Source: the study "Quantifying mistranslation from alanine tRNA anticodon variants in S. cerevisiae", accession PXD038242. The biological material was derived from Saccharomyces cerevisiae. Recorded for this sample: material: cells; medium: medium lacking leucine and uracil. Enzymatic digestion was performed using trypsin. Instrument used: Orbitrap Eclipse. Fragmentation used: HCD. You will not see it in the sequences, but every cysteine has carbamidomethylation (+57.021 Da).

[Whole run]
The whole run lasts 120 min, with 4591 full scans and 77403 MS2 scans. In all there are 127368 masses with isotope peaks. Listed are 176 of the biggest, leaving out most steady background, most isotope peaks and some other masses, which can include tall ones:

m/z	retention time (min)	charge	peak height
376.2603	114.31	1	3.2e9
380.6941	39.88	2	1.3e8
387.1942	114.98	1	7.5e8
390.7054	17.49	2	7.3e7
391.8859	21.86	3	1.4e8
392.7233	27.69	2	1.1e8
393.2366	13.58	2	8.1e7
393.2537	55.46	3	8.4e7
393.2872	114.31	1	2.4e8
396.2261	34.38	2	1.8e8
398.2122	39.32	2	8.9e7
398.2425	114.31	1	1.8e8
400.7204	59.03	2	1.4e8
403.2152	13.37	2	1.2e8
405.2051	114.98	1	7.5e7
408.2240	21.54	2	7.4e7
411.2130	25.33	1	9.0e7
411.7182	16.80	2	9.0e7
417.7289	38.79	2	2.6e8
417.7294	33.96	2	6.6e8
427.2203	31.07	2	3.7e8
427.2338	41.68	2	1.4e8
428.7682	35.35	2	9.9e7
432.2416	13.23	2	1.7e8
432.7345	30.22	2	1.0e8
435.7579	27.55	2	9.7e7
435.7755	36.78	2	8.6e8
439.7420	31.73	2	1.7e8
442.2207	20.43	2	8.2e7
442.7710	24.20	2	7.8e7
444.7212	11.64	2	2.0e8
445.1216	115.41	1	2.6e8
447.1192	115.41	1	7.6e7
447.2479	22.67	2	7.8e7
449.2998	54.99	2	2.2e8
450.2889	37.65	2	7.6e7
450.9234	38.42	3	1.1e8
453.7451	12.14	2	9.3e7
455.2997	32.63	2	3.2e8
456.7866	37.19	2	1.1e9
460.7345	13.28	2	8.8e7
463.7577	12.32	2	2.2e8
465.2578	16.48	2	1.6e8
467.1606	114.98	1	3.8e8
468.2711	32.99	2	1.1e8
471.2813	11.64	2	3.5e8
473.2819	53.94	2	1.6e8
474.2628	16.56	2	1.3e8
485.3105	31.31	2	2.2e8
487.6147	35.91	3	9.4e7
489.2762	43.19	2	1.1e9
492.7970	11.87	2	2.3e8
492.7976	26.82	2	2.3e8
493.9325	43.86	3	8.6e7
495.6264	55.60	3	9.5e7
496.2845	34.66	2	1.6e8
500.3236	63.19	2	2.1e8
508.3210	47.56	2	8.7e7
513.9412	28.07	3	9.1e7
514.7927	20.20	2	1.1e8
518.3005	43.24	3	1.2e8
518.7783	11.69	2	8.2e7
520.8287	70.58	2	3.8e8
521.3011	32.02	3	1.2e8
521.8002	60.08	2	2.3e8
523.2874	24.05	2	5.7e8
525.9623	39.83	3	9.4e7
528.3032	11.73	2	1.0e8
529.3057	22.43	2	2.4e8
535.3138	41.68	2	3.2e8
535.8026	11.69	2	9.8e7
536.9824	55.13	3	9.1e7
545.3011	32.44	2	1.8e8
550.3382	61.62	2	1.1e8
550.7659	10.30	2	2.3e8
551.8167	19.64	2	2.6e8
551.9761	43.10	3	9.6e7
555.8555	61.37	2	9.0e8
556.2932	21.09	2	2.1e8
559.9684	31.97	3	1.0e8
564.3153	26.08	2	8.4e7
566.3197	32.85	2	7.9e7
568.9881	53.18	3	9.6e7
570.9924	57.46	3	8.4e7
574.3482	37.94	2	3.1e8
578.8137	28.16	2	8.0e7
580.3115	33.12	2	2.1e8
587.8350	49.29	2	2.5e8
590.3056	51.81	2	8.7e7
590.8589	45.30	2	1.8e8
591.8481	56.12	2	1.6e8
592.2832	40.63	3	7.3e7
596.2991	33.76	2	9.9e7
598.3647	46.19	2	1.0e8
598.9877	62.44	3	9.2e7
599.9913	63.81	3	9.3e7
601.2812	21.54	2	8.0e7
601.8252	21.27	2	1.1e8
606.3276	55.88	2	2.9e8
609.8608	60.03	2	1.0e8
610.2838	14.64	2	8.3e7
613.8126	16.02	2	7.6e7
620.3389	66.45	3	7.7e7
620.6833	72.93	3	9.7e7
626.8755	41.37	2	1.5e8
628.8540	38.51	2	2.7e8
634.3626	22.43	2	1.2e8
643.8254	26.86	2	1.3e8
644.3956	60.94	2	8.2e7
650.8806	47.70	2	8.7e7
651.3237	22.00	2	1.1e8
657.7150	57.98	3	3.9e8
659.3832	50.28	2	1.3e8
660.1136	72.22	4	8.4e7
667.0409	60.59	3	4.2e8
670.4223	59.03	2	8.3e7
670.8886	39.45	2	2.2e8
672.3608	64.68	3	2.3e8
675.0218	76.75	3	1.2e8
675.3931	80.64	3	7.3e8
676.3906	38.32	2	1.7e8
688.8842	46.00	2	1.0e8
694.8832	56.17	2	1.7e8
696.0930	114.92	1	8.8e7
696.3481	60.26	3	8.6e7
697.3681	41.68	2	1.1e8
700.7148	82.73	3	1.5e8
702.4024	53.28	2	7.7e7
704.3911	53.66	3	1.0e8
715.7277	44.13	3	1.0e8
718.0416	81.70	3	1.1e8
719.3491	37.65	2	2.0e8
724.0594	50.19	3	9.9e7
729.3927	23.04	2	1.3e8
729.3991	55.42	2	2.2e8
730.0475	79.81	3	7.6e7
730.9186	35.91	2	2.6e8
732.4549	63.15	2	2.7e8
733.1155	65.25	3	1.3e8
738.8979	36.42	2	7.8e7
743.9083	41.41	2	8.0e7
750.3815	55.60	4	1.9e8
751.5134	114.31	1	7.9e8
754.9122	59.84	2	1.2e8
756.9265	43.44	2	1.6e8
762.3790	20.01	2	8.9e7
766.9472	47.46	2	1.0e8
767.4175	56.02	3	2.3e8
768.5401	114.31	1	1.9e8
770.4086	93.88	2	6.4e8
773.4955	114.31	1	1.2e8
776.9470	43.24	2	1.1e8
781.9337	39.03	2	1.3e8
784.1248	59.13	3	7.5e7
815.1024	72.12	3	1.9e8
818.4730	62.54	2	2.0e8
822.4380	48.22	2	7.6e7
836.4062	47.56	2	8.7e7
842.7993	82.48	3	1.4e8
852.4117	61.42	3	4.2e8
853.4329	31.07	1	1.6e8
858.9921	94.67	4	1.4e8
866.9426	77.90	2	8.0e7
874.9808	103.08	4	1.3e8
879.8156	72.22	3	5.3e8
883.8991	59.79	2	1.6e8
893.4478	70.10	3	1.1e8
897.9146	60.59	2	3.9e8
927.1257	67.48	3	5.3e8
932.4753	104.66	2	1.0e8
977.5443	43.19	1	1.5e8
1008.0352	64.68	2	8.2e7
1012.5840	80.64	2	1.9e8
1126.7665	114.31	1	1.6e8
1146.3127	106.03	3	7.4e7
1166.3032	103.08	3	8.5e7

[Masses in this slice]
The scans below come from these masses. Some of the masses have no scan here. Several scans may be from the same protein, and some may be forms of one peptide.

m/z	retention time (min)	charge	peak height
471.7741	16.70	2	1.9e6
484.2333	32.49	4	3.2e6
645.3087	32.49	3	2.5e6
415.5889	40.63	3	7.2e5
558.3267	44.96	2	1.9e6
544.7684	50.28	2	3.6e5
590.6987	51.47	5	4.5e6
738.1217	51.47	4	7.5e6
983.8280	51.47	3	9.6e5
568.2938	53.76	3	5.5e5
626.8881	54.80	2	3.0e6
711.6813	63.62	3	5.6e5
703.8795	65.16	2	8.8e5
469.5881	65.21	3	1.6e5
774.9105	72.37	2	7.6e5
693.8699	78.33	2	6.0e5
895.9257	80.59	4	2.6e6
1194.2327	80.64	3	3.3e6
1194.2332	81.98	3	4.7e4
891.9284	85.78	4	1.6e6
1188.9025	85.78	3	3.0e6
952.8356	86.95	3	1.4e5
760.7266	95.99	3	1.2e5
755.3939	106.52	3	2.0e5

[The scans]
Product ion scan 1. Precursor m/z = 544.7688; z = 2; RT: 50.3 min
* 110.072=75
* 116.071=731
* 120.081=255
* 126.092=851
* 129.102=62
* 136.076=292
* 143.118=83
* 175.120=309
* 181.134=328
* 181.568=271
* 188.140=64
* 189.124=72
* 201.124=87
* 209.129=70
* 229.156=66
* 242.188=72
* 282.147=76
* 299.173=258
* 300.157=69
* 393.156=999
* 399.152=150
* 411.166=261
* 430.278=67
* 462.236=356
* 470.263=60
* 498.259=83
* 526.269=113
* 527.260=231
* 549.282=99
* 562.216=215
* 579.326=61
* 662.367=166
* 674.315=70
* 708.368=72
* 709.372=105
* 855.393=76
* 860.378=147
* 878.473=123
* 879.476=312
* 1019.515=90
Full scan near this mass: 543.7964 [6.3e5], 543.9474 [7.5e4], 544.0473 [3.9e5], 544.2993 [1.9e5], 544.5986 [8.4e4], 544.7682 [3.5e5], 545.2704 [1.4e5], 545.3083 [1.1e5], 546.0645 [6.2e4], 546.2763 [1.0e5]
ID: K[+42.0106]QYPDADIP
P(correct): 50%
Other contenders: K[+42.0106]QYPDADLP (confidence 50%)
Leucine and isoleucine cannot be told apart here.
Source protein: DUP240 protein DFP3 (DFP3, P25354) (or a close relative)
Ions assigned, taking the likeliest candidate: 126.092 [imm. K(ac)-NH3] | 116.071 [y1] | 462.236 [b3] | 136.076 [imm. Y] | 299.173 [b2] | 399.152 [internal-PDAD] | 860.378 [b7] | 143.118 [a1] | 282.147 [b2-NH3] | 674.315 [b5] | 300.157 [internal-ADI] | 229.156 [y2]

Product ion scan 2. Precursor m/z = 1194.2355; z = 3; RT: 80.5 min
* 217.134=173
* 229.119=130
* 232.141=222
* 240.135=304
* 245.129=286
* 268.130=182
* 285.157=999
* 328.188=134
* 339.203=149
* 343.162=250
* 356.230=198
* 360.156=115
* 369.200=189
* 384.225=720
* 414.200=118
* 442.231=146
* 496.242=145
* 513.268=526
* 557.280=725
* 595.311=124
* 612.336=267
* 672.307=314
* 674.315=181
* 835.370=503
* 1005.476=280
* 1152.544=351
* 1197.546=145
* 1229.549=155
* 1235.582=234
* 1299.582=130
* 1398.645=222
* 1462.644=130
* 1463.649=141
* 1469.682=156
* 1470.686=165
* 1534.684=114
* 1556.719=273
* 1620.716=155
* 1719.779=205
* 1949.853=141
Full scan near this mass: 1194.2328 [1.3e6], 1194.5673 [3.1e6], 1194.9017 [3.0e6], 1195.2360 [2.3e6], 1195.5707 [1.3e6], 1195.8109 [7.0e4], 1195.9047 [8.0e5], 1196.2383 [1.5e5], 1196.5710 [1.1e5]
ID: K[+42.0106]NVEVVALNDPFISNDYSAYM[+15.9949]FK[+42.0106]YDSTHGR
P(correct): 40%
Other contenders: none
Source protein: Glyceraldehyde-3-phosphate dehydrogenase 2 (TDH2, P00358), if the peptide is right
Ions assigned: 285.157 [b2] | 557.280 [y5] | 384.225 [b3] | 513.268 [b4] | 835.370 [y7] | 1152.544 [y9] | 672.307 [y6] | 245.129 [internal-PF] | 1005.476 [y8] | 1556.719 [y13-CH4SO] | 612.336 [b5] | 343.162 [internal-NVE] | 1235.582 [y10-CH4SO] | 1398.645 [y11-CH4SO] | 232.141 [y2] | 1719.779 [y14-CH4SO] | 356.230 [a3] | 369.200 [y3] | 268.130 [b2-NH3] | 674.315 [internal-PFISND] | 217.134 [internal-PF-CO] | 1470.686 [y12-CH4SO M+1] | 1469.682 [y12-CH4SO] | 1620.716 [y13] | 442.231 [internal-NVEV] | 496.242 [b4-NH3] | 1463.649 [y11 M+1] | 328.188 [internal-VEV] | 1462.644 [y11] | 229.119 [internal-VE] | 1299.582 [y10] | 595.311 [b5-NH3] | 414.200 [internal-ALND] | 360.156 [internal-DPF]

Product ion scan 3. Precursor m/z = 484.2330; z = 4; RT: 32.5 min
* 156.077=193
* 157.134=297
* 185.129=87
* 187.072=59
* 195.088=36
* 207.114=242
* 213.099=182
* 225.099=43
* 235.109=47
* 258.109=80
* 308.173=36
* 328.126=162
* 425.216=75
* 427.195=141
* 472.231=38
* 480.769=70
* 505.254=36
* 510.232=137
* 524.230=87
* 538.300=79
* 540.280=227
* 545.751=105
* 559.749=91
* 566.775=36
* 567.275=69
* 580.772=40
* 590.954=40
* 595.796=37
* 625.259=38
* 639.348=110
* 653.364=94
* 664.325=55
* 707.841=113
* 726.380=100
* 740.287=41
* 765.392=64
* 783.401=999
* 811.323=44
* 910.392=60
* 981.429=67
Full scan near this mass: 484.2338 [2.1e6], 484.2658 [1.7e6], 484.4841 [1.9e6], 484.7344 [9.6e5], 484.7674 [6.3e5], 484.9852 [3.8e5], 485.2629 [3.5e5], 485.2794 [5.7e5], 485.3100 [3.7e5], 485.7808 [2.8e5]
ID: YAGEVSHDDK[+42.0106]HIIVDGH
P(correct): 99%
Other contenders: none
Source protein: Glyceraldehyde-3-phosphate dehydrogenase 2 (TDH2, P00358)
Ions assigned: 207.114 [a2] | 540.280 [y5] | 156.077 [y1] | 213.099 [y2] | 328.126 [y3] | 427.195 [y4] | 707.841 [y12²⁺] | 653.364 [y6] | 258.109 [internal-AGE] | 480.769 [y8²⁺] | 567.275 [y15³⁺] | 664.325 [y11²⁺] | 235.109 [b2] | 590.954 [y16³⁺] | 472.231 [y12³⁺] | 595.796 [y10²⁺] | 195.088 [y2-H2O] | 505.254 [y13³⁺]

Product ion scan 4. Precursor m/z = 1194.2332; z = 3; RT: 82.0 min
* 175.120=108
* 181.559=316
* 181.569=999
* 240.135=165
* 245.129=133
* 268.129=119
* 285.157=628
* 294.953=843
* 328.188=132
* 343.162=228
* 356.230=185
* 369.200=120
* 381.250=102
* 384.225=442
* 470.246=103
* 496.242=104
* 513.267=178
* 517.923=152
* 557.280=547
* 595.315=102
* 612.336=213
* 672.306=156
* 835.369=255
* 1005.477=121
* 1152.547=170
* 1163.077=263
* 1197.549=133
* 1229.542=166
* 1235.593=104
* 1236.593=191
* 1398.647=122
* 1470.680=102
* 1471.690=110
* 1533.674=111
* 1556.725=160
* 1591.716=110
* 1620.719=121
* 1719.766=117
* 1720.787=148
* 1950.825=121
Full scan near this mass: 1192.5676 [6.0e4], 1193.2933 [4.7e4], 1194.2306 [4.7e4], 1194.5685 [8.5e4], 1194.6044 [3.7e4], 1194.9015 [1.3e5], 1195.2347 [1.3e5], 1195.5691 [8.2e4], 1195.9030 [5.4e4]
ID: K[+42.0106]NVEVVALNDPFISNDYSAYM[+15.9949]FK[+42.0106]YDSTHGR
P(correct): 40%
Other contenders: none
Source protein: Glyceraldehyde-3-phosphate dehydrogenase 2 (TDH2, P00358), if the peptide is right
Ions assigned: 285.157 [b2] | 557.280 [y5] | 384.225 [b3] | 835.369 [y7] | 343.162 [internal-NVE] | 612.336 [b5] | 356.230 [a3] | 513.267 [b4] | 1152.547 [y9] | 1556.725 [y13-CH4SO] | 672.306 [y6] | 245.129 [internal-PF] | 328.188 [internal-VEV] | 1398.647 [y11-CH4SO] | 1005.477 [y8] | 1620.719 [y13] | 369.200 [y3] | 268.129 [b2-NH3] | 1533.674 [y12] | 175.120 [y1] | 496.242 [b4-NH3] | 470.246 [y4] | 595.315 [b5-NH3]

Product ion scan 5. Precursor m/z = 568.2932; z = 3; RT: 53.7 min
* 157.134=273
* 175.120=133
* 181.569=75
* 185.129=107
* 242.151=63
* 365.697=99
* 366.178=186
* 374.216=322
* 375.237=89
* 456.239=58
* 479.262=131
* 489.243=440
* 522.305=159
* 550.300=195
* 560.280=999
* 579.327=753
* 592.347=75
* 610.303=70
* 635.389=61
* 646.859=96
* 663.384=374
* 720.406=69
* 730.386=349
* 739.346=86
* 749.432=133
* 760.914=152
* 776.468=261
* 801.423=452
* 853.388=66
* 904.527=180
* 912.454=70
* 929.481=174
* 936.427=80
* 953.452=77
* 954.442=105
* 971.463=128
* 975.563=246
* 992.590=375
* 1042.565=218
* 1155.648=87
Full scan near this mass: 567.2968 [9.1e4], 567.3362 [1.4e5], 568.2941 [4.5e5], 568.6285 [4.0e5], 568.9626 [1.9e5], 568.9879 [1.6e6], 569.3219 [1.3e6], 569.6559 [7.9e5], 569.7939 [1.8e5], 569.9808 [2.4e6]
ID: LMDHLENTK[+42.0106]GFSLR
P(correct): 99%
Other contenders: none
Source protein: ATP-dependent rRNA helicase RRP3 (RRP3, P38712)
Ions assigned: 579.327 [y5] | 366.178 [internal-DHL] | 522.305 [y4] | 749.432 [y6] | 175.120 [y1] | 954.442 [b8] | 375.237 [y3] | 739.346 [b6] | 936.427 [b8-H2O] | 610.303 [b5] | 853.388 [b7]

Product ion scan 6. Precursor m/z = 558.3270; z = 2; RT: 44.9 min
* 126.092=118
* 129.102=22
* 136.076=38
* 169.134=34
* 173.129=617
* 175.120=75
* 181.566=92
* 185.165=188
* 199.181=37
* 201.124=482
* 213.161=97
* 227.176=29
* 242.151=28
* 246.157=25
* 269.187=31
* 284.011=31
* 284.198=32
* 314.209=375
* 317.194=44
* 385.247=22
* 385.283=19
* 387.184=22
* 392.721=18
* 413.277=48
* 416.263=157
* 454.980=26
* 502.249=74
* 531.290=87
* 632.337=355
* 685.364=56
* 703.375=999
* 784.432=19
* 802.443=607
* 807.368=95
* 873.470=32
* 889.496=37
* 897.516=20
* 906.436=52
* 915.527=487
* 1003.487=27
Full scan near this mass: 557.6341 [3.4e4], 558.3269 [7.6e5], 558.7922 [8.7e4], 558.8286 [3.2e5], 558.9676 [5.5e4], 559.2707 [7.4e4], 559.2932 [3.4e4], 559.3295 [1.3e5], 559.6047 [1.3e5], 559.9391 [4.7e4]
ID: SILVATDVAAR
P(correct): 99%
Other contenders: none
Source protein: ATP-dependent rRNA helicase RRP3 (RRP3, P38712)
Ions assigned: 703.375 [y7] | 173.129 [a2] | 802.443 [y8] | 915.527 [y9] | 201.124 [b2] | 314.209 [b3] | 632.337 [y6] | 185.165 [internal-LV-CO] | 416.263 [y4] | 213.161 [internal-LV] | 531.290 [y5] | 175.120 [y1] | 685.364 [y7-H2O] | 413.277 [b4] | 317.194 [y3] | 199.181 [internal-IL-CO] | 284.198 [internal-LVA] | 227.176 [internal-IL] | 242.151 [internal-VAA] | 246.157 [y2] | 385.247 [internal-LVAT] | 897.516 [y9-H2O] | 784.432 [y8-H2O] | 385.283 [a4] | 392.721 [y8-H2O²⁺]

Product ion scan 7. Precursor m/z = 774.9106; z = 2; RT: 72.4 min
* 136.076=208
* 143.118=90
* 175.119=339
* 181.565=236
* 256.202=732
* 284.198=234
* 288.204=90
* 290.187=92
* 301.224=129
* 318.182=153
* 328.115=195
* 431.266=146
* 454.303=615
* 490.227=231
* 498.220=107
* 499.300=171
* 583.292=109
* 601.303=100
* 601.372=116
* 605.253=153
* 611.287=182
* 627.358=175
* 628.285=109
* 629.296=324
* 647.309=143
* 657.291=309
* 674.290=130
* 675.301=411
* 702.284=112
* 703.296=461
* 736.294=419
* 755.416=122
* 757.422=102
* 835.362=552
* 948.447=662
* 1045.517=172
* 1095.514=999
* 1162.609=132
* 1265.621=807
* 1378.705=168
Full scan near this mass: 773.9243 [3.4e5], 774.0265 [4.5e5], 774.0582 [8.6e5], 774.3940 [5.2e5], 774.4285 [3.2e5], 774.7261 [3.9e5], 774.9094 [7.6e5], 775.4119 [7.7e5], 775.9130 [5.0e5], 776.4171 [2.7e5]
ID: K[+42.0106]LK[+42.0106]FLVMDEADR
P(correct): 90%
Other contenders: none
Source protein: ATP-dependent rRNA helicase RRP3 (RRP3, P38712)
Ions assigned: 1095.514 [y9] | 1265.621 [y10] | 256.202 [a2] | 948.447 [y8] | 454.303 [b3] | 835.362 [y7] | 736.294 [y6] | 175.119 [y1] | 284.198 [b2] | 490.227 [y4] | 1378.705 [y11] | 318.182 [internal-K[+42.0106]F] | 605.253 [y5] | 431.266 [internal-LK[+42.0106]F] | 601.372 [b4] | 290.187 [internal-K[+42.0106]F-CO] | 143.118 [a1]

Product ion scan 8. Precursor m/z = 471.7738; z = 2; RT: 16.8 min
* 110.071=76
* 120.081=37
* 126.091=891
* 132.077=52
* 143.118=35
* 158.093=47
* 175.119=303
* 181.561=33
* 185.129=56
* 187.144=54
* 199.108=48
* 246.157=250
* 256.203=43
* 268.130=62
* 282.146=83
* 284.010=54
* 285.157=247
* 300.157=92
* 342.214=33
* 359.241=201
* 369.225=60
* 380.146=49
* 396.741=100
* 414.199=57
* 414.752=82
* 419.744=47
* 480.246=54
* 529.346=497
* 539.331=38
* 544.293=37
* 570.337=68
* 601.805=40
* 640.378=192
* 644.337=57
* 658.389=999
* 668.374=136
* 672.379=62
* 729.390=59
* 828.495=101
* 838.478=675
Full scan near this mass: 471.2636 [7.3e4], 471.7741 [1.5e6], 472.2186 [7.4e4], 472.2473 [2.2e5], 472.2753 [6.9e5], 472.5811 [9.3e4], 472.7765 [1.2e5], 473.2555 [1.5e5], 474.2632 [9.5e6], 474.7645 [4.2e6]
ID: NK[+42.0106]EK[+42.0106]IAR
P(correct): 90%
Other contenders: none
Source protein: ATP-dependent rRNA helicase RRP3 (RRP3, P38712)
Ions assigned: 658.389 [y5] | 126.091 [imm. K(ac)-NH3] | 529.346 [y4] | 175.119 [y1] | 246.157 [y2] | 285.157 [b2] | 359.241 [y3] | 640.378 [y5-H2O] | 828.495 [y6] | 300.157 [internal-K[+42.0106]E] | 282.146 [internal-K[+42.0106]E-H2O] | 414.752 [y6²⁺] | 268.130 [b2-NH3] | 414.199 [b3] | 185.129 [internal-IA] | 158.093 [y1-NH3] | 143.118 [imm. K(ac)] | 342.214 [y3-NH3]

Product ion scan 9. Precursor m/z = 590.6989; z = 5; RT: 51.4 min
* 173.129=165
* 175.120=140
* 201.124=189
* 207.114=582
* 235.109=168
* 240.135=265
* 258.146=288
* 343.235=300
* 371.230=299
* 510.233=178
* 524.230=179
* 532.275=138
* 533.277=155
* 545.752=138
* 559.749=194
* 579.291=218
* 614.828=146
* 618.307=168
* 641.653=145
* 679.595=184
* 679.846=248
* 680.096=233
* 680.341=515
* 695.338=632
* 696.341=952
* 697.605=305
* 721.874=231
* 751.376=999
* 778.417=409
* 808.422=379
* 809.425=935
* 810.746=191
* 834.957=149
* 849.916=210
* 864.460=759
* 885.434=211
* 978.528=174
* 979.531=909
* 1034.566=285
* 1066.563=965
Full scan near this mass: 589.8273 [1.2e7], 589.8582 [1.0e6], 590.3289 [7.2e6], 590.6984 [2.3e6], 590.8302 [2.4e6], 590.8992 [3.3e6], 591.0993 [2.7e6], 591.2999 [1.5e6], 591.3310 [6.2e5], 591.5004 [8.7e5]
ID: YAGEVSHDDK[+42.0106]HIIVDGHK[+42.0106]IATFQER
P(correct): 65%
Other contenders: none
Source protein: Glyceraldehyde-3-phosphate dehydrogenase 2 (TDH2, P00358), if the peptide is right
Ions assigned: 751.376 [y6] | 979.531 [y16-H2O²⁺] | 864.460 [y7] | 207.114 [a2] | 680.341 [y5] | 778.417 [y13²⁺] | 1034.566 [y8] | 721.874 [y12²⁺] | 579.291 [y4] | 810.746 [y20³⁺] | 235.109 [b2] | 834.957 [y14²⁺] | 614.828 [y10²⁺] | 175.120 [y1]

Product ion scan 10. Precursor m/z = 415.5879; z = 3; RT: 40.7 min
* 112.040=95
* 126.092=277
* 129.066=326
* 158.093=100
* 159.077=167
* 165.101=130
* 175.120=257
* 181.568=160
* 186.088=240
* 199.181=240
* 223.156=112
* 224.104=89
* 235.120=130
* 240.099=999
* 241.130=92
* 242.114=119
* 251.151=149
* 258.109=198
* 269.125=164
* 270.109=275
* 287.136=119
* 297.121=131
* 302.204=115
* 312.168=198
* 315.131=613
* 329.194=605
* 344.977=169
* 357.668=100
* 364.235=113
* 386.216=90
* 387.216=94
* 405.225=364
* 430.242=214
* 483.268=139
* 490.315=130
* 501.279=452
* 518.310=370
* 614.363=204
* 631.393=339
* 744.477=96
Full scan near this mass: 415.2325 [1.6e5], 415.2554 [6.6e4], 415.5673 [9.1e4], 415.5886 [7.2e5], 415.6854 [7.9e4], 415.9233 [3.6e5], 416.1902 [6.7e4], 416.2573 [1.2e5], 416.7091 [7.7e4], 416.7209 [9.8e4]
ID: K[+42.0106]PHIIIATPGR
P(correct): 99%
Other contenders: none
Source protein: ATP-dependent rRNA helicase RRP3 (RRP3, P38712)
Ions assigned: 329.194 [y3] | 501.279 [y5] | 518.310 [b4] | 405.225 [b3] | 631.393 [b5] | 126.092 [imm. K(ac)-NH3] | 175.120 [y1] | 430.242 [y4] | 614.363 [y6] | 312.168 [y3-NH3] | 251.151 [internal-HI] | 483.268 [y5-H2O] | 490.315 [a4] | 165.101 [y3²⁺] | 235.120 [internal-PH] | 364.235 [internal-HII] | 223.156 [internal-HI-CO] | 158.093 [y1-NH3] | 744.477 [b6] | 387.216 [b3-H2O]

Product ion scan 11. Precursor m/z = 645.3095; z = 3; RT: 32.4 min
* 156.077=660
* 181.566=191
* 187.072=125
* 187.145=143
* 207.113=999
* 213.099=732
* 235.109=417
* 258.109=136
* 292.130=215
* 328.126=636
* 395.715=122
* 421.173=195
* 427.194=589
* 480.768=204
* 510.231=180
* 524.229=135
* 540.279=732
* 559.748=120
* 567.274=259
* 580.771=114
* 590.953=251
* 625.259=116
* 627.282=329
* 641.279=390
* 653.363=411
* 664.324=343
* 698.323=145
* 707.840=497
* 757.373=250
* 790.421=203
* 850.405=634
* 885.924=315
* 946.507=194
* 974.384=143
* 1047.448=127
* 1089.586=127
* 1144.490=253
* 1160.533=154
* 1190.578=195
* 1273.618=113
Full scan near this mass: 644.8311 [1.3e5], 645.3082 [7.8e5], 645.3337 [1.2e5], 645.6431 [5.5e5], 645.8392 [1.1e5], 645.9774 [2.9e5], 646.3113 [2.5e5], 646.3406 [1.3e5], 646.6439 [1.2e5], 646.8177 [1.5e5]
Same neutral mass as scan 3, at another charge and at about the same time. The peaks in common include scan 3's y4, y5, y6, y8²⁺, y11²⁺, y12²⁺, y15³⁺ and y16³⁺.
ID: YAGEVSHDDK[+42.0106]HIIVDGH
P(correct): 99%
Other contenders: none
Source protein: Glyceraldehyde-3-phosphate dehydrogenase 2 (TDH2, P00358)
Ions assigned: 207.113 [a2] | 213.099 [y2] | 540.279 [y5] | 156.077 [y1] | 328.126 [y3] | 850.405 [y15²⁺] | 427.194 [y4] | 707.840 [y12²⁺] | 235.109 [b2] | 653.363 [y6] | 641.279 [b11²⁺] | 664.324 [y11²⁺] | 885.924 [y16²⁺] | 567.274 [y15³⁺] | 1144.490 [b10] | 590.953 [y16³⁺] | 757.373 [y13²⁺] | 292.130 [b3] | 480.768 [y8²⁺] | 790.421 [y7] | 1190.578 [y10] | 421.173 [b4] | 974.384 [b9] | 258.109 [internal-AGE] | 187.072 [internal-GE] | 395.715 [y7²⁺]

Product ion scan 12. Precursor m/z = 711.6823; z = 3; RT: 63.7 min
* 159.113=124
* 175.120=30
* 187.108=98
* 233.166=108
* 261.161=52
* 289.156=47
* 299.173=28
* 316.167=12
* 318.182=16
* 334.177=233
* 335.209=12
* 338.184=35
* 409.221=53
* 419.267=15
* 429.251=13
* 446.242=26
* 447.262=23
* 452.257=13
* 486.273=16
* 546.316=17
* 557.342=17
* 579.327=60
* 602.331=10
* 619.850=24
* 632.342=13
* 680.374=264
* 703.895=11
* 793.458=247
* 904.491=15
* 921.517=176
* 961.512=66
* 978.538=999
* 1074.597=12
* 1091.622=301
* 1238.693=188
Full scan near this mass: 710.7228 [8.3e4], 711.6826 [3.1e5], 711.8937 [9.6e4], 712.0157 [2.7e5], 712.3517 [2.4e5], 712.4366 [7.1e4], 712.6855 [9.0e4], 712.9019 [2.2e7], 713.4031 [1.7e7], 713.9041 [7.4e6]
ID: LWHDQEPYYACILAPTR
P(correct): 60%
Other contenders: none
Source protein: ATP-dependent rRNA helicase RRP3 (RRP3, P38712), if the peptide is right
Ions assigned: 175.120 [y1] | 557.342 [y5]

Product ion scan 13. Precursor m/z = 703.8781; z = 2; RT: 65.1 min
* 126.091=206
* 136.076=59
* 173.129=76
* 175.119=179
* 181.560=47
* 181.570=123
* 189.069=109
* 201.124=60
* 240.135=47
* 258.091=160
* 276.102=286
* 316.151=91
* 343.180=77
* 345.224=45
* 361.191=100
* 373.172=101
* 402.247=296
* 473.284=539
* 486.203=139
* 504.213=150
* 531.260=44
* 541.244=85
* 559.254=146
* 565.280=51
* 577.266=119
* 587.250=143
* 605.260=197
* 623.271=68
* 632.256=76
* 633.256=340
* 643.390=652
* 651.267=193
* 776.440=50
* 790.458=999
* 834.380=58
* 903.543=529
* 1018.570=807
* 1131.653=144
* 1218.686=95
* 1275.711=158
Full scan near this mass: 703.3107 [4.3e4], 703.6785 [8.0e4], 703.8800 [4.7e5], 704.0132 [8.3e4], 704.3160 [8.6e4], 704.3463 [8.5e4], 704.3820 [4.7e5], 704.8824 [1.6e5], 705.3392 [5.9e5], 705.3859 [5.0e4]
ID: MGSLDLFK[+42.0106]AGK[+42.0106]R
P(correct): 90%
Other contenders: none
Source protein: ATP-dependent rRNA helicase RRP3 (RRP3, P38712)
Ions assigned: 790.458 [y6] | 1018.570 [y8] | 643.390 [y5] | 473.284 [y4] | 903.543 [y7] | 402.247 [y3] | 276.102 [b3] | 126.091 [imm. K(ac)-NH3] | 175.119 [y1] | 258.091 [b3-H2O] | 1275.711 [y11] | 504.213 [b5] | 1131.653 [y9] | 486.203 [b5-H2O] | 189.069 [b2] | 373.172 [internal-GSLD] | 1218.686 [y10] | 316.151 [internal-SLD] | 173.129 [internal-SL-CO] | 201.124 [internal-SL] | 345.224 [y2]

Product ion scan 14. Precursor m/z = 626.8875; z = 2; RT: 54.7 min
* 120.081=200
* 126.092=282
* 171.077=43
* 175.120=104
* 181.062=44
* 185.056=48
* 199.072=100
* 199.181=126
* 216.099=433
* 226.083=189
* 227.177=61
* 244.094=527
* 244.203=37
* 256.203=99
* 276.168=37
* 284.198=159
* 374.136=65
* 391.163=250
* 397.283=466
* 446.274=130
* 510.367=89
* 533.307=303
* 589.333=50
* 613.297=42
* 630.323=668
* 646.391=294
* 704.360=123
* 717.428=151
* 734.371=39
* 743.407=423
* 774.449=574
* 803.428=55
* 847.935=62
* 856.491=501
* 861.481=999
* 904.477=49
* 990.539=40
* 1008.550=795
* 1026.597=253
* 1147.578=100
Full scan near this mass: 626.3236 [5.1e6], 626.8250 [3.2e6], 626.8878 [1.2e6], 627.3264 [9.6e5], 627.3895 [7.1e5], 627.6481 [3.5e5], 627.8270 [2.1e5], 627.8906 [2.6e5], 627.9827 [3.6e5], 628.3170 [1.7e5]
ID: ILK[+42.0106]IIPTQER
P(correct): 99%
Other contenders: none
Source protein: ATP-dependent rRNA helicase RRP3 (RRP3, P38712)
Ions assigned: 630.323 [y5] | 856.491 [y7] | 397.283 [b3] | 743.407 [y6] | 126.092 [imm. K(ac)-NH3] | 1026.597 [y8] | 199.181 [a2] | 175.120 [y1] | 510.367 [b4] | 227.177 [b2] | 613.297 [y5-NH3]

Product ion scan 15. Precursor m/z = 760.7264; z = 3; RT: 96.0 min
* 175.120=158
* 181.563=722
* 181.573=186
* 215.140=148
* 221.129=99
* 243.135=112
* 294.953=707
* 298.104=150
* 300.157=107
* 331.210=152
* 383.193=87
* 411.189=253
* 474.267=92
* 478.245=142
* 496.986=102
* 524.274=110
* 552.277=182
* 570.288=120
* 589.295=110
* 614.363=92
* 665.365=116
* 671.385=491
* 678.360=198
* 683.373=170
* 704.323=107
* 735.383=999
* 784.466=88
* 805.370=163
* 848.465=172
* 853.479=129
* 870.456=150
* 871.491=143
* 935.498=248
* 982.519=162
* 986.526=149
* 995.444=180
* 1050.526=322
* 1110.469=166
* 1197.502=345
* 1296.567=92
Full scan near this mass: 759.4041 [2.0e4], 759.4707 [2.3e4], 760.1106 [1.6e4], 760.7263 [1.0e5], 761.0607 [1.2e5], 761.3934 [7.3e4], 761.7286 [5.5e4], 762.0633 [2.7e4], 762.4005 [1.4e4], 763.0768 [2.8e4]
ID: ELAQQIK[+42.0106]ETFDSLGSLM[+15.9949]GVR
P(correct): 99%
Other contenders: none
Source protein: ATP-dependent rRNA helicase RRP3 (RRP3, P38712)
Ions assigned: 735.383 [y7] | 671.385 [y7-CH4SO] | 1050.526 [y10] | 935.498 [y9] | 678.360 [y6] | 552.277 [b5-H2O] | 848.465 [y8] | 683.373 [b6] | 982.519 [b8] | 175.120 [y1] | 331.210 [y3] | 986.526 [y10-CH4SO] | 215.140 [a2] | 478.245 [y4] | 853.479 [b7] | 570.288 [b5] | 665.365 [b6-H2O] | 243.135 [b2] | 300.157 [internal-K[+42.0106]E] | 614.363 [y6-CH4SO] | 784.466 [y8-CH4SO]

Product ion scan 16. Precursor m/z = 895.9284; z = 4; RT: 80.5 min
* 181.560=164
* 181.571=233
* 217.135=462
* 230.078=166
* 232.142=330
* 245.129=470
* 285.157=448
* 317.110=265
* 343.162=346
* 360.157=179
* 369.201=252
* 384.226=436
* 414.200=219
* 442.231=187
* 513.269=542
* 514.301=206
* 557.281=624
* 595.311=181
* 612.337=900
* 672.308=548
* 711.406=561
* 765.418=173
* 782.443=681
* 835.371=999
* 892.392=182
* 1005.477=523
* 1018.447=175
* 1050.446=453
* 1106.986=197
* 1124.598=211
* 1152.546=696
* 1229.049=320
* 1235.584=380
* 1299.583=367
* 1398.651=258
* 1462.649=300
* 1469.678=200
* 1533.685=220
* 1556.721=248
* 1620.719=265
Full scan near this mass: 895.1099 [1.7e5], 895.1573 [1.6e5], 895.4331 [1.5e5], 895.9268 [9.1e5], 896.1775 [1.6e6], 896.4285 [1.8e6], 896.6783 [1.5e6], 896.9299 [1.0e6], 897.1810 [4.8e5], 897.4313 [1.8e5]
ID: K[+42.0106]NVEVVALNDPFISNDYSAYM[+15.9949]FK[+42.0106]YDSTHGR
P(correct): 85%
Other contenders: none
Source protein: Glyceraldehyde-3-phosphate dehydrogenase 2 (TDH2, P00358)
Ions assigned: 835.371 [y7] | 612.337 [b5] | 1152.546 [y9] | 782.443 [b7] | 557.281 [y5] | 711.406 [b6] | 672.308 [y6] | 513.269 [b4] | 1005.477 [y8] | 245.129 [internal-PF] | 217.135 [internal-PF-CO] | 1050.446 [y17²⁺] | 285.157 [b2] | 384.226 [b3] | 1235.584 [y10-CH4SO] | 1299.583 [y10] | 343.162 [internal-NVE] | 232.142 [y2] | 1229.049 [y20²⁺] | 1462.649 [y11] | 1620.719 [y13] | 317.110 [internal-SND] | 1398.651 [y11-CH4SO] | 369.201 [y3] | 1556.721 [y13-CH4SO] | 1533.685 [y12] | 414.200 [internal-ALND] | 1124.598 [b10] | 1469.678 [y12-CH4SO] | 1106.986 [y18²⁺] | 442.231 [internal-NVEV] | 892.392 [y14²⁺] | 595.311 [b5-NH3] | 360.157 [internal-DPF] | 1018.447 [y17-CH4SO²⁺] | 765.418 [b7-NH3] | 230.078 [internal-ND]

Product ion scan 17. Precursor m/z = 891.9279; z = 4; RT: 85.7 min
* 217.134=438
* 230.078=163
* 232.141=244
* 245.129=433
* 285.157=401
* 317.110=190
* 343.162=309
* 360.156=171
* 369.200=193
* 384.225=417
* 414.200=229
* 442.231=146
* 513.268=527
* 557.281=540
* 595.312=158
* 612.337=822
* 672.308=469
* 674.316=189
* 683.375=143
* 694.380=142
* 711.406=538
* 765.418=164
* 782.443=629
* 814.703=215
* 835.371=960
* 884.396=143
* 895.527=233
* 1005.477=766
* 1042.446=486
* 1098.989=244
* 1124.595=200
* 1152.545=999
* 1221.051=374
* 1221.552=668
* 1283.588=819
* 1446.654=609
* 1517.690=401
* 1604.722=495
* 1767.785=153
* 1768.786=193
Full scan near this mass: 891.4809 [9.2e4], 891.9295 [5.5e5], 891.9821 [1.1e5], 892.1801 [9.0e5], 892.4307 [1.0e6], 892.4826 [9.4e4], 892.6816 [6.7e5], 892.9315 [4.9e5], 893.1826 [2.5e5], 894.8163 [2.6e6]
Compared with scan 16, the neutral mass is about 16.00 Da lighter. Shared peaks include that scan's b10, y2, y3, y5, y6, y7, y8 and y9. Moved by the same mass, divided by the ion's charge: that scan's y10 to 1283.588, y11 to 1446.654, y12 to 1517.690, y13 to 1604.722, y14²⁺ to 884.396.
ID: K[+42.0106]NVEVVALNDPFISNDYSAYMFK[+42.0106]YDSTHGR
P(correct): 80%
Other contenders: none
Source protein: Glyceraldehyde-3-phosphate dehydrogenase 2 (TDH2, P00358), if the peptide is right
Ions assigned: 1152.545 [y9] | 835.371 [y7] | 612.337 [b5] | 1283.588 [y10] | 1005.477 [y8] | 1221.552 [y20²⁺ M+1] | 782.443 [b7] | 1446.654 [y11] | 557.281 [y5] | 711.406 [b6] | 513.268 [b4] | 1604.722 [y13] | 1042.446 [y17²⁺] | 672.308 [y6] | 217.134 [internal-PF-CO] | 245.129 [internal-PF] | 384.225 [b3] | 285.157 [b2] | 1517.690 [y12] | 1221.051 [y20²⁺] | 343.162 [internal-NVE] | 1098.989 [y18²⁺] | 232.141 [y2] | 895.527 [b8] | 414.200 [internal-ALND] | 1124.595 [b10] | 369.200 [y3] | 1768.786 [y14 M+1] | 317.110 [internal-SND] | 674.316 [internal-PFISND] | 360.156 [internal-DPF] | 765.418 [b7-NH3] | 230.078 [internal-ND] | 595.312 [b5-NH3] | 1767.785 [y14] | 442.231 [internal-NVEV] | 884.396 [y14²⁺] | 694.380 [b6-NH3]

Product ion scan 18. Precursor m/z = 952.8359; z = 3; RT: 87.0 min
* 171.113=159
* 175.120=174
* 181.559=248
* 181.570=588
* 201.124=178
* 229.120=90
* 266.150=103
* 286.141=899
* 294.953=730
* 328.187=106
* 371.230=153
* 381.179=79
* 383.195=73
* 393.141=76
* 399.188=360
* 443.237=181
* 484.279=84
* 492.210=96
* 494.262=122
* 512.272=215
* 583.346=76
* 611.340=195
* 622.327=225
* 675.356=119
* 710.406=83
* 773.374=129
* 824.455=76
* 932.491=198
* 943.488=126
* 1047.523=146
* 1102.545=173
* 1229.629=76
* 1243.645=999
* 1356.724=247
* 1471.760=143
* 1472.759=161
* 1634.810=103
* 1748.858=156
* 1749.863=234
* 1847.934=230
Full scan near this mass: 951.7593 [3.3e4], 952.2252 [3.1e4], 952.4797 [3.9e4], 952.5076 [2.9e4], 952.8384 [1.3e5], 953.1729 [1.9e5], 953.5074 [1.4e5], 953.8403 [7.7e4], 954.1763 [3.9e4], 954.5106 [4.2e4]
ID: GLDIPSVDIVVNYDIPVDSK[+42.0106]SYIHR
P(correct): 99%
Other contenders: none
Source protein: ATP-dependent rRNA helicase RRP3 (RRP3, P38712)
Ions assigned: 1243.645 [y10] | 286.141 [b3] | 399.188 [internal-PSVD] | 1356.724 [y11] | 1749.863 [y14 M+1] | 1847.934 [y15] | 622.327 [y10²⁺] | 512.272 [internal-PSVDI] | 932.491 [y7] | 611.340 [internal-PSVDIV] | 201.124 [internal-LD-CO] | 175.120 [y1] | 1472.759 [y12 M+1] | 171.113 [b2] | 1748.858 [y14] | 1047.523 [y8] | 1471.760 [y12] | 675.356 [y5] | 328.187 [internal-VDI] | 1634.810 [y13] | 492.210 [internal-VNYD] | 229.120 [internal-LD] | 393.141 [internal-NYD] | 1229.629 [y21²⁺]

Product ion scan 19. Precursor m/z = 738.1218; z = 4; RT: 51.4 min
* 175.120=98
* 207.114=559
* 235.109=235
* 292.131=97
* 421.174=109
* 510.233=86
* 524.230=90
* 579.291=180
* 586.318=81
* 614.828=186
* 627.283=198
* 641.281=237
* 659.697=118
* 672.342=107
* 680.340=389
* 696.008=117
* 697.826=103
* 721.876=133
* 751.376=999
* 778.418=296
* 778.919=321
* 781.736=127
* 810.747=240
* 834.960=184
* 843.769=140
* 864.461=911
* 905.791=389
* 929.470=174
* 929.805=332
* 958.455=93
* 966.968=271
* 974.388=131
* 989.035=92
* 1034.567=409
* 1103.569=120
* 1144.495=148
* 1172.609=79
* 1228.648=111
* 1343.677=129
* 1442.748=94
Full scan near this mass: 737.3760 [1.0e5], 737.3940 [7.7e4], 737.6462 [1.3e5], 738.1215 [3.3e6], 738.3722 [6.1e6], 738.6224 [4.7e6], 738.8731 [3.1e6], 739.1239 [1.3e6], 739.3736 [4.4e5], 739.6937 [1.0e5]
Compared with scan 11, the neutral mass is about 1015.55 Da heavier. Shared peaks include that scan's b2, b3, b4, b9, b10 and b11²⁺. Moved by the same mass, divided by the ion's charge: scan 11's y2 to 1228.648 (y10 here), y3 to 1343.677 (y11 here), y4 to 1442.748 (y12 here), y15³⁺ to 905.791 (y23³⁺ here), y16³⁺ to 929.470 (y24³⁺ here).
ID: YAGEVSHDDK[+42.0106]HIIVDGHK[+42.0106]IATFQER
P(correct): 90%
Other contenders: none
Source protein: Glyceraldehyde-3-phosphate dehydrogenase 2 (TDH2, P00358)
Ions assigned: 751.376 [y6] | 864.461 [y7] | 207.114 [a2] | 1034.567 [y8] | 680.340 [y5] | 905.791 [y23³⁺] | 929.805 [y24³⁺ M+1] | 778.919 [y13²⁺ M+1] | 778.418 [y13²⁺] | 810.747 [y20³⁺] | 641.281 [b11²⁺] | 235.109 [b2] | 614.828 [y10²⁺] | 834.960 [y14²⁺] | 579.291 [y4] | 929.470 [y24³⁺] | 1144.495 [b10] | 843.769 [y21³⁺] | 721.876 [y12²⁺] | 974.388 [b9] | 1343.677 [y11] | 781.736 [y19³⁺] | 1103.569 [y18²⁺] | 696.008 [b18³⁺] | 1228.648 [y10] | 421.174 [b4] | 672.342 [y11²⁺] | 697.826 [b12²⁺] | 175.120 [y1] | 292.131 [b3] | 1442.748 [y12] | 958.455 [b17²⁺] | 586.318 [y9²⁺]

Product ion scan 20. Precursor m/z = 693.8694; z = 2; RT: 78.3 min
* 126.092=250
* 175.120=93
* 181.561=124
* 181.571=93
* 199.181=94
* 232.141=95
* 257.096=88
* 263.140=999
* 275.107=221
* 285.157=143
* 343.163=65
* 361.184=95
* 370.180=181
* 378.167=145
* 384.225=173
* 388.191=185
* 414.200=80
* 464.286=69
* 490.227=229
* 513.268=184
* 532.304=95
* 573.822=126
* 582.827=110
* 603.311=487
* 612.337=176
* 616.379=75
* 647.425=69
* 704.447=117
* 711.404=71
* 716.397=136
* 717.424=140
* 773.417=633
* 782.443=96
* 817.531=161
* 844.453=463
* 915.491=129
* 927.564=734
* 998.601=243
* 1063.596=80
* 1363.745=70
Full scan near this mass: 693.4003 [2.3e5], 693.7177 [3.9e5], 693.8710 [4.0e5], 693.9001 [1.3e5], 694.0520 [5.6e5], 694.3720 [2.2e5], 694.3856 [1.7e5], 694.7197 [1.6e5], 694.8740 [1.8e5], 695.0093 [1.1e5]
Compared with scan 16, this peptide measures about 2193.96 Da lighter. The peaks in common include scan 16's b2, b3, b4, b5, b6 and b7.
ID: K[+42.0106]NVEVVALNDPF
P(correct): 99%
Other contenders: none
Source protein: Glyceraldehyde-3-phosphate dehydrogenase 2 (TDH2, P00358)
Ions assigned: 263.140 [y2] | 126.092 [imm. K(ac)-NH3] | 513.268 [b4] | 612.337 [b5] | 384.225 [b3] | 378.167 [y3] | 285.157 [b2] | 782.443 [b7] | 414.200 [internal-ALND] | 711.404 [b6] | 343.163 [internal-NVE]

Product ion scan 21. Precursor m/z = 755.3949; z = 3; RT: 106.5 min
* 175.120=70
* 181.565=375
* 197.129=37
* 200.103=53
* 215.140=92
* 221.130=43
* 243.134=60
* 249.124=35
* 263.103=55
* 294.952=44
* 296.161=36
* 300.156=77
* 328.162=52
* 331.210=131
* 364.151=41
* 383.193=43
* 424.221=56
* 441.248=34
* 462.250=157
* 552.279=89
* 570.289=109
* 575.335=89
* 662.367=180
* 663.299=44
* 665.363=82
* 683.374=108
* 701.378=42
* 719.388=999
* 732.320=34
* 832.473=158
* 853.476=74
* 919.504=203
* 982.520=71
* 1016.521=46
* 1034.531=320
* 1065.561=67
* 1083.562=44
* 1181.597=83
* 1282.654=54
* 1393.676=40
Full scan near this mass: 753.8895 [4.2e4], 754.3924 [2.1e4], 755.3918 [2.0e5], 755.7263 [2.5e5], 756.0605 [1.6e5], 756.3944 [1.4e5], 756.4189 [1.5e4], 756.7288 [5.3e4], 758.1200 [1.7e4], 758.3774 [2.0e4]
Against scan 15, this peptide measures about 15.99 Da lighter. Shared peaks include that scan's b2, b5, b6, b7, b8, y1 and y3. Shifted by that mass: that scan's y4 to 462.250, y6 to 662.367, y7 to 719.388, y8 to 832.473, y9 to 919.504.
ID: ELAQQIK[+42.0106]ETFDSLGSLMGVR
P(correct): 99%
Other contenders: none
Source protein: ATP-dependent rRNA helicase RRP3 (RRP3, P38712)
Ions assigned: 719.388 [y7] | 1034.531 [y10] | 919.504 [y9] | 662.367 [y6] | 832.473 [y8] | 462.250 [y4] | 331.210 [y3] | 570.289 [b5] | 683.374 [b6] | 215.140 [a2] | 575.335 [y5] | 552.279 [b5-H2O] | 1181.597 [y11] | 665.363 [b6-H2O] | 300.156 [internal-K[+42.0106]E] | 853.476 [b7] | 982.520 [b8] | 175.120 [y1] | 1065.561 [b9-H2O] | 243.134 [b2] | 424.221 [b4-H2O] | 263.103 [internal-FD] | 1282.654 [y12] | 200.103 [internal-AQ] | 328.162 [internal-AQQ] | 1016.521 [y10-H2O] | 1083.562 [b9] | 221.130 [internal-TF-CO] | 701.378 [y7-H2O] | 364.151 [internal-TFD] | 1393.676 [y13-H2O] | 296.161 [b3-H2O] | 249.124 [internal-TF] | 441.248 [internal-LAQQ]

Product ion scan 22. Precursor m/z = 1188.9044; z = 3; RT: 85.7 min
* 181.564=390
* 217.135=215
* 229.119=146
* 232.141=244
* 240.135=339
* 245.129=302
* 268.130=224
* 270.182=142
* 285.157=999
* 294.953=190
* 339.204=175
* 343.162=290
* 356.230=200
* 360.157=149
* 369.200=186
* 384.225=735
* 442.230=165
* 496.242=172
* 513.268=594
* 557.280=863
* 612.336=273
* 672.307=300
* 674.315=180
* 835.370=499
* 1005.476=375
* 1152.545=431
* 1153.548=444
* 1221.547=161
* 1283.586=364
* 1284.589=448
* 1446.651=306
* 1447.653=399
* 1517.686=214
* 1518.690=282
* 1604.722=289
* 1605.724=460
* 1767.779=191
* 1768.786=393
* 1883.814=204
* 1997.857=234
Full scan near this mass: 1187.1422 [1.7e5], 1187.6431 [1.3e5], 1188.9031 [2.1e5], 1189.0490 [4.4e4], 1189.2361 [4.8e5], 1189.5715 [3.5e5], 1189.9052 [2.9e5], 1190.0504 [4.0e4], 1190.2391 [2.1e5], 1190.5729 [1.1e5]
Compared with scan 16, the neutral mass is about 15.99 Da lighter. Recurring here: scan 16's b5, y2, y3, y5, y6, y7, y8 and y9. Shifted by that mass: that scan's y10 to 1283.586, y11 to 1446.651, y12 to 1517.686, y13 to 1604.722.
ID: K[+42.0106]NVEVVALNDPFISNDYSAYMFK[+42.0106]YDSTHGR
P(correct): 90%
Other contenders: none
Source protein: Glyceraldehyde-3-phosphate dehydrogenase 2 (TDH2, P00358)
Ions assigned: 285.157 [b2] | 557.280 [y5] | 384.225 [b3] | 513.268 [b4] | 835.370 [y7] | 1605.724 [y13 M+1] | 1284.589 [y10 M+1] | 1153.548 [y9 M+1] | 1152.545 [y9] | 1447.653 [y11 M+1] | 1768.786 [y14 M+1] | 1005.476 [y8] | 1283.586 [y10] | 1446.651 [y11] | 245.129 [internal-PF] | 672.307 [y6] | 343.162 [internal-NVE] | 1604.722 [y13] | 1518.690 [y12 M+1] | 612.336 [b5] | 232.141 [y2] | 268.130 [b2-NH3] | 217.135 [internal-PF-CO] | 1517.686 [y12] | 356.230 [a3] | 1767.779 [y14] | 369.200 [y3] | 674.315 [internal-PFISND] | 496.242 [b4-NH3] | 442.230 [internal-NVEV] | 360.157 [internal-DPF] | 229.119 [internal-VE] | 270.182 [internal-VVA]

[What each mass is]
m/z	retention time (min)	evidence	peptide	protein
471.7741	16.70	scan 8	NK[+42.0106]EK[+42.0106]IAR	RRP3
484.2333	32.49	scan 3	YAGEVSHDDK[+42.0106]HIIVDGH	TDH2
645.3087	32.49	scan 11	YAGEVSHDDK[+42.0106]HIIVDGH	TDH2
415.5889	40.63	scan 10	K[+42.0106]PHIIIATPGR	RRP3
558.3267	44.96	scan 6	SILVATDVAAR	RRP3
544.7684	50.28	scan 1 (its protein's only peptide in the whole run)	K[+42.0106]QYPDADIP (I or L uncertain)	DFP3 (or a close relative) (rests on one peptide)
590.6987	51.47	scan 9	YAGEVSHDDK[+42.0106]HIIVDGHK[+42.0106]IATFQER (uncertain)	TDH2, if the peptide is right
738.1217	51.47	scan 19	YAGEVSHDDK[+42.0106]HIIVDGHK[+42.0106]IATFQER	TDH2
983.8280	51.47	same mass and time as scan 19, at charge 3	YAGEVSHDDK[+42.0106]HIIVDGHK[+42.0106]IATFQER	TDH2
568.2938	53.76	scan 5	LMDHLENTK[+42.0106]GFSLR	RRP3
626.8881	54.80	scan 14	ILK[+42.0106]IIPTQER	RRP3
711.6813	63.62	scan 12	LWHDQEPYYACILAPTR (uncertain)	RRP3, if the peptide is right
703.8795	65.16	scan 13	MGSLDLFK[+42.0106]AGK[+42.0106]R	RRP3
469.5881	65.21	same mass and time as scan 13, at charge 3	MGSLDLFK[+42.0106]AGK[+42.0106]R	RRP3
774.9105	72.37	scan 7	K[+42.0106]LK[+42.0106]FLVMDEADR	RRP3
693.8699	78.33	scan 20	K[+42.0106]NVEVVALNDPF	TDH2
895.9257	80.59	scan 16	K[+42.0106]NVEVVALNDPFISNDYSAYM[+15.9949]FK[+42.0106]YDSTHGR	TDH2
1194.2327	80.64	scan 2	K[+42.0106]NVEVVALNDPFISNDYSAYM[+15.9949]FK[+42.0106]YDSTHGR (only a guess)	TDH2, if the peptide is right
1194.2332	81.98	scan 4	K[+42.0106]NVEVVALNDPFISNDYSAYM[+15.9949]FK[+42.0106]YDSTHGR (only a guess)	TDH2, if the peptide is right
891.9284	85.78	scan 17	K[+42.0106]NVEVVALNDPFISNDYSAYMFK[+42.0106]YDSTHGR (uncertain)	TDH2, if the peptide is right
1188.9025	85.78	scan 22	K[+42.0106]NVEVVALNDPFISNDYSAYMFK[+42.0106]YDSTHGR	TDH2
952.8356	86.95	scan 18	GLDIPSVDIVVNYDIPVDSK[+42.0106]SYIHR	RRP3
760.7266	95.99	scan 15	ELAQQIK[+42.0106]ETFDSLGSLM[+15.9949]GVR	RRP3
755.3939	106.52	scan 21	ELAQQIK[+42.0106]ETFDSLGSLMGVR	RRP3

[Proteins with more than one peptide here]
- Scans 3, 11, 16, 19, 20 and 22: 4 peptides of Glyceraldehyde-3-phosphate dehydrogenase 2 (TDH2, P00358). These scans cover residues 24-78 of its 332 residues. Scans 2, 4, 9 and 17 may belong here too.
- Scans 5, 6, 7, 8, 10, 13, 14, 15, 18 and 21: 9 peptides of ATP-dependent rRNA helicase RRP3 (RRP3, P38712). These scans cover residues 160-179, 199-235, 248-257, 361-408 and 476-482 of its 501 residues. Scan 12 may belong here too.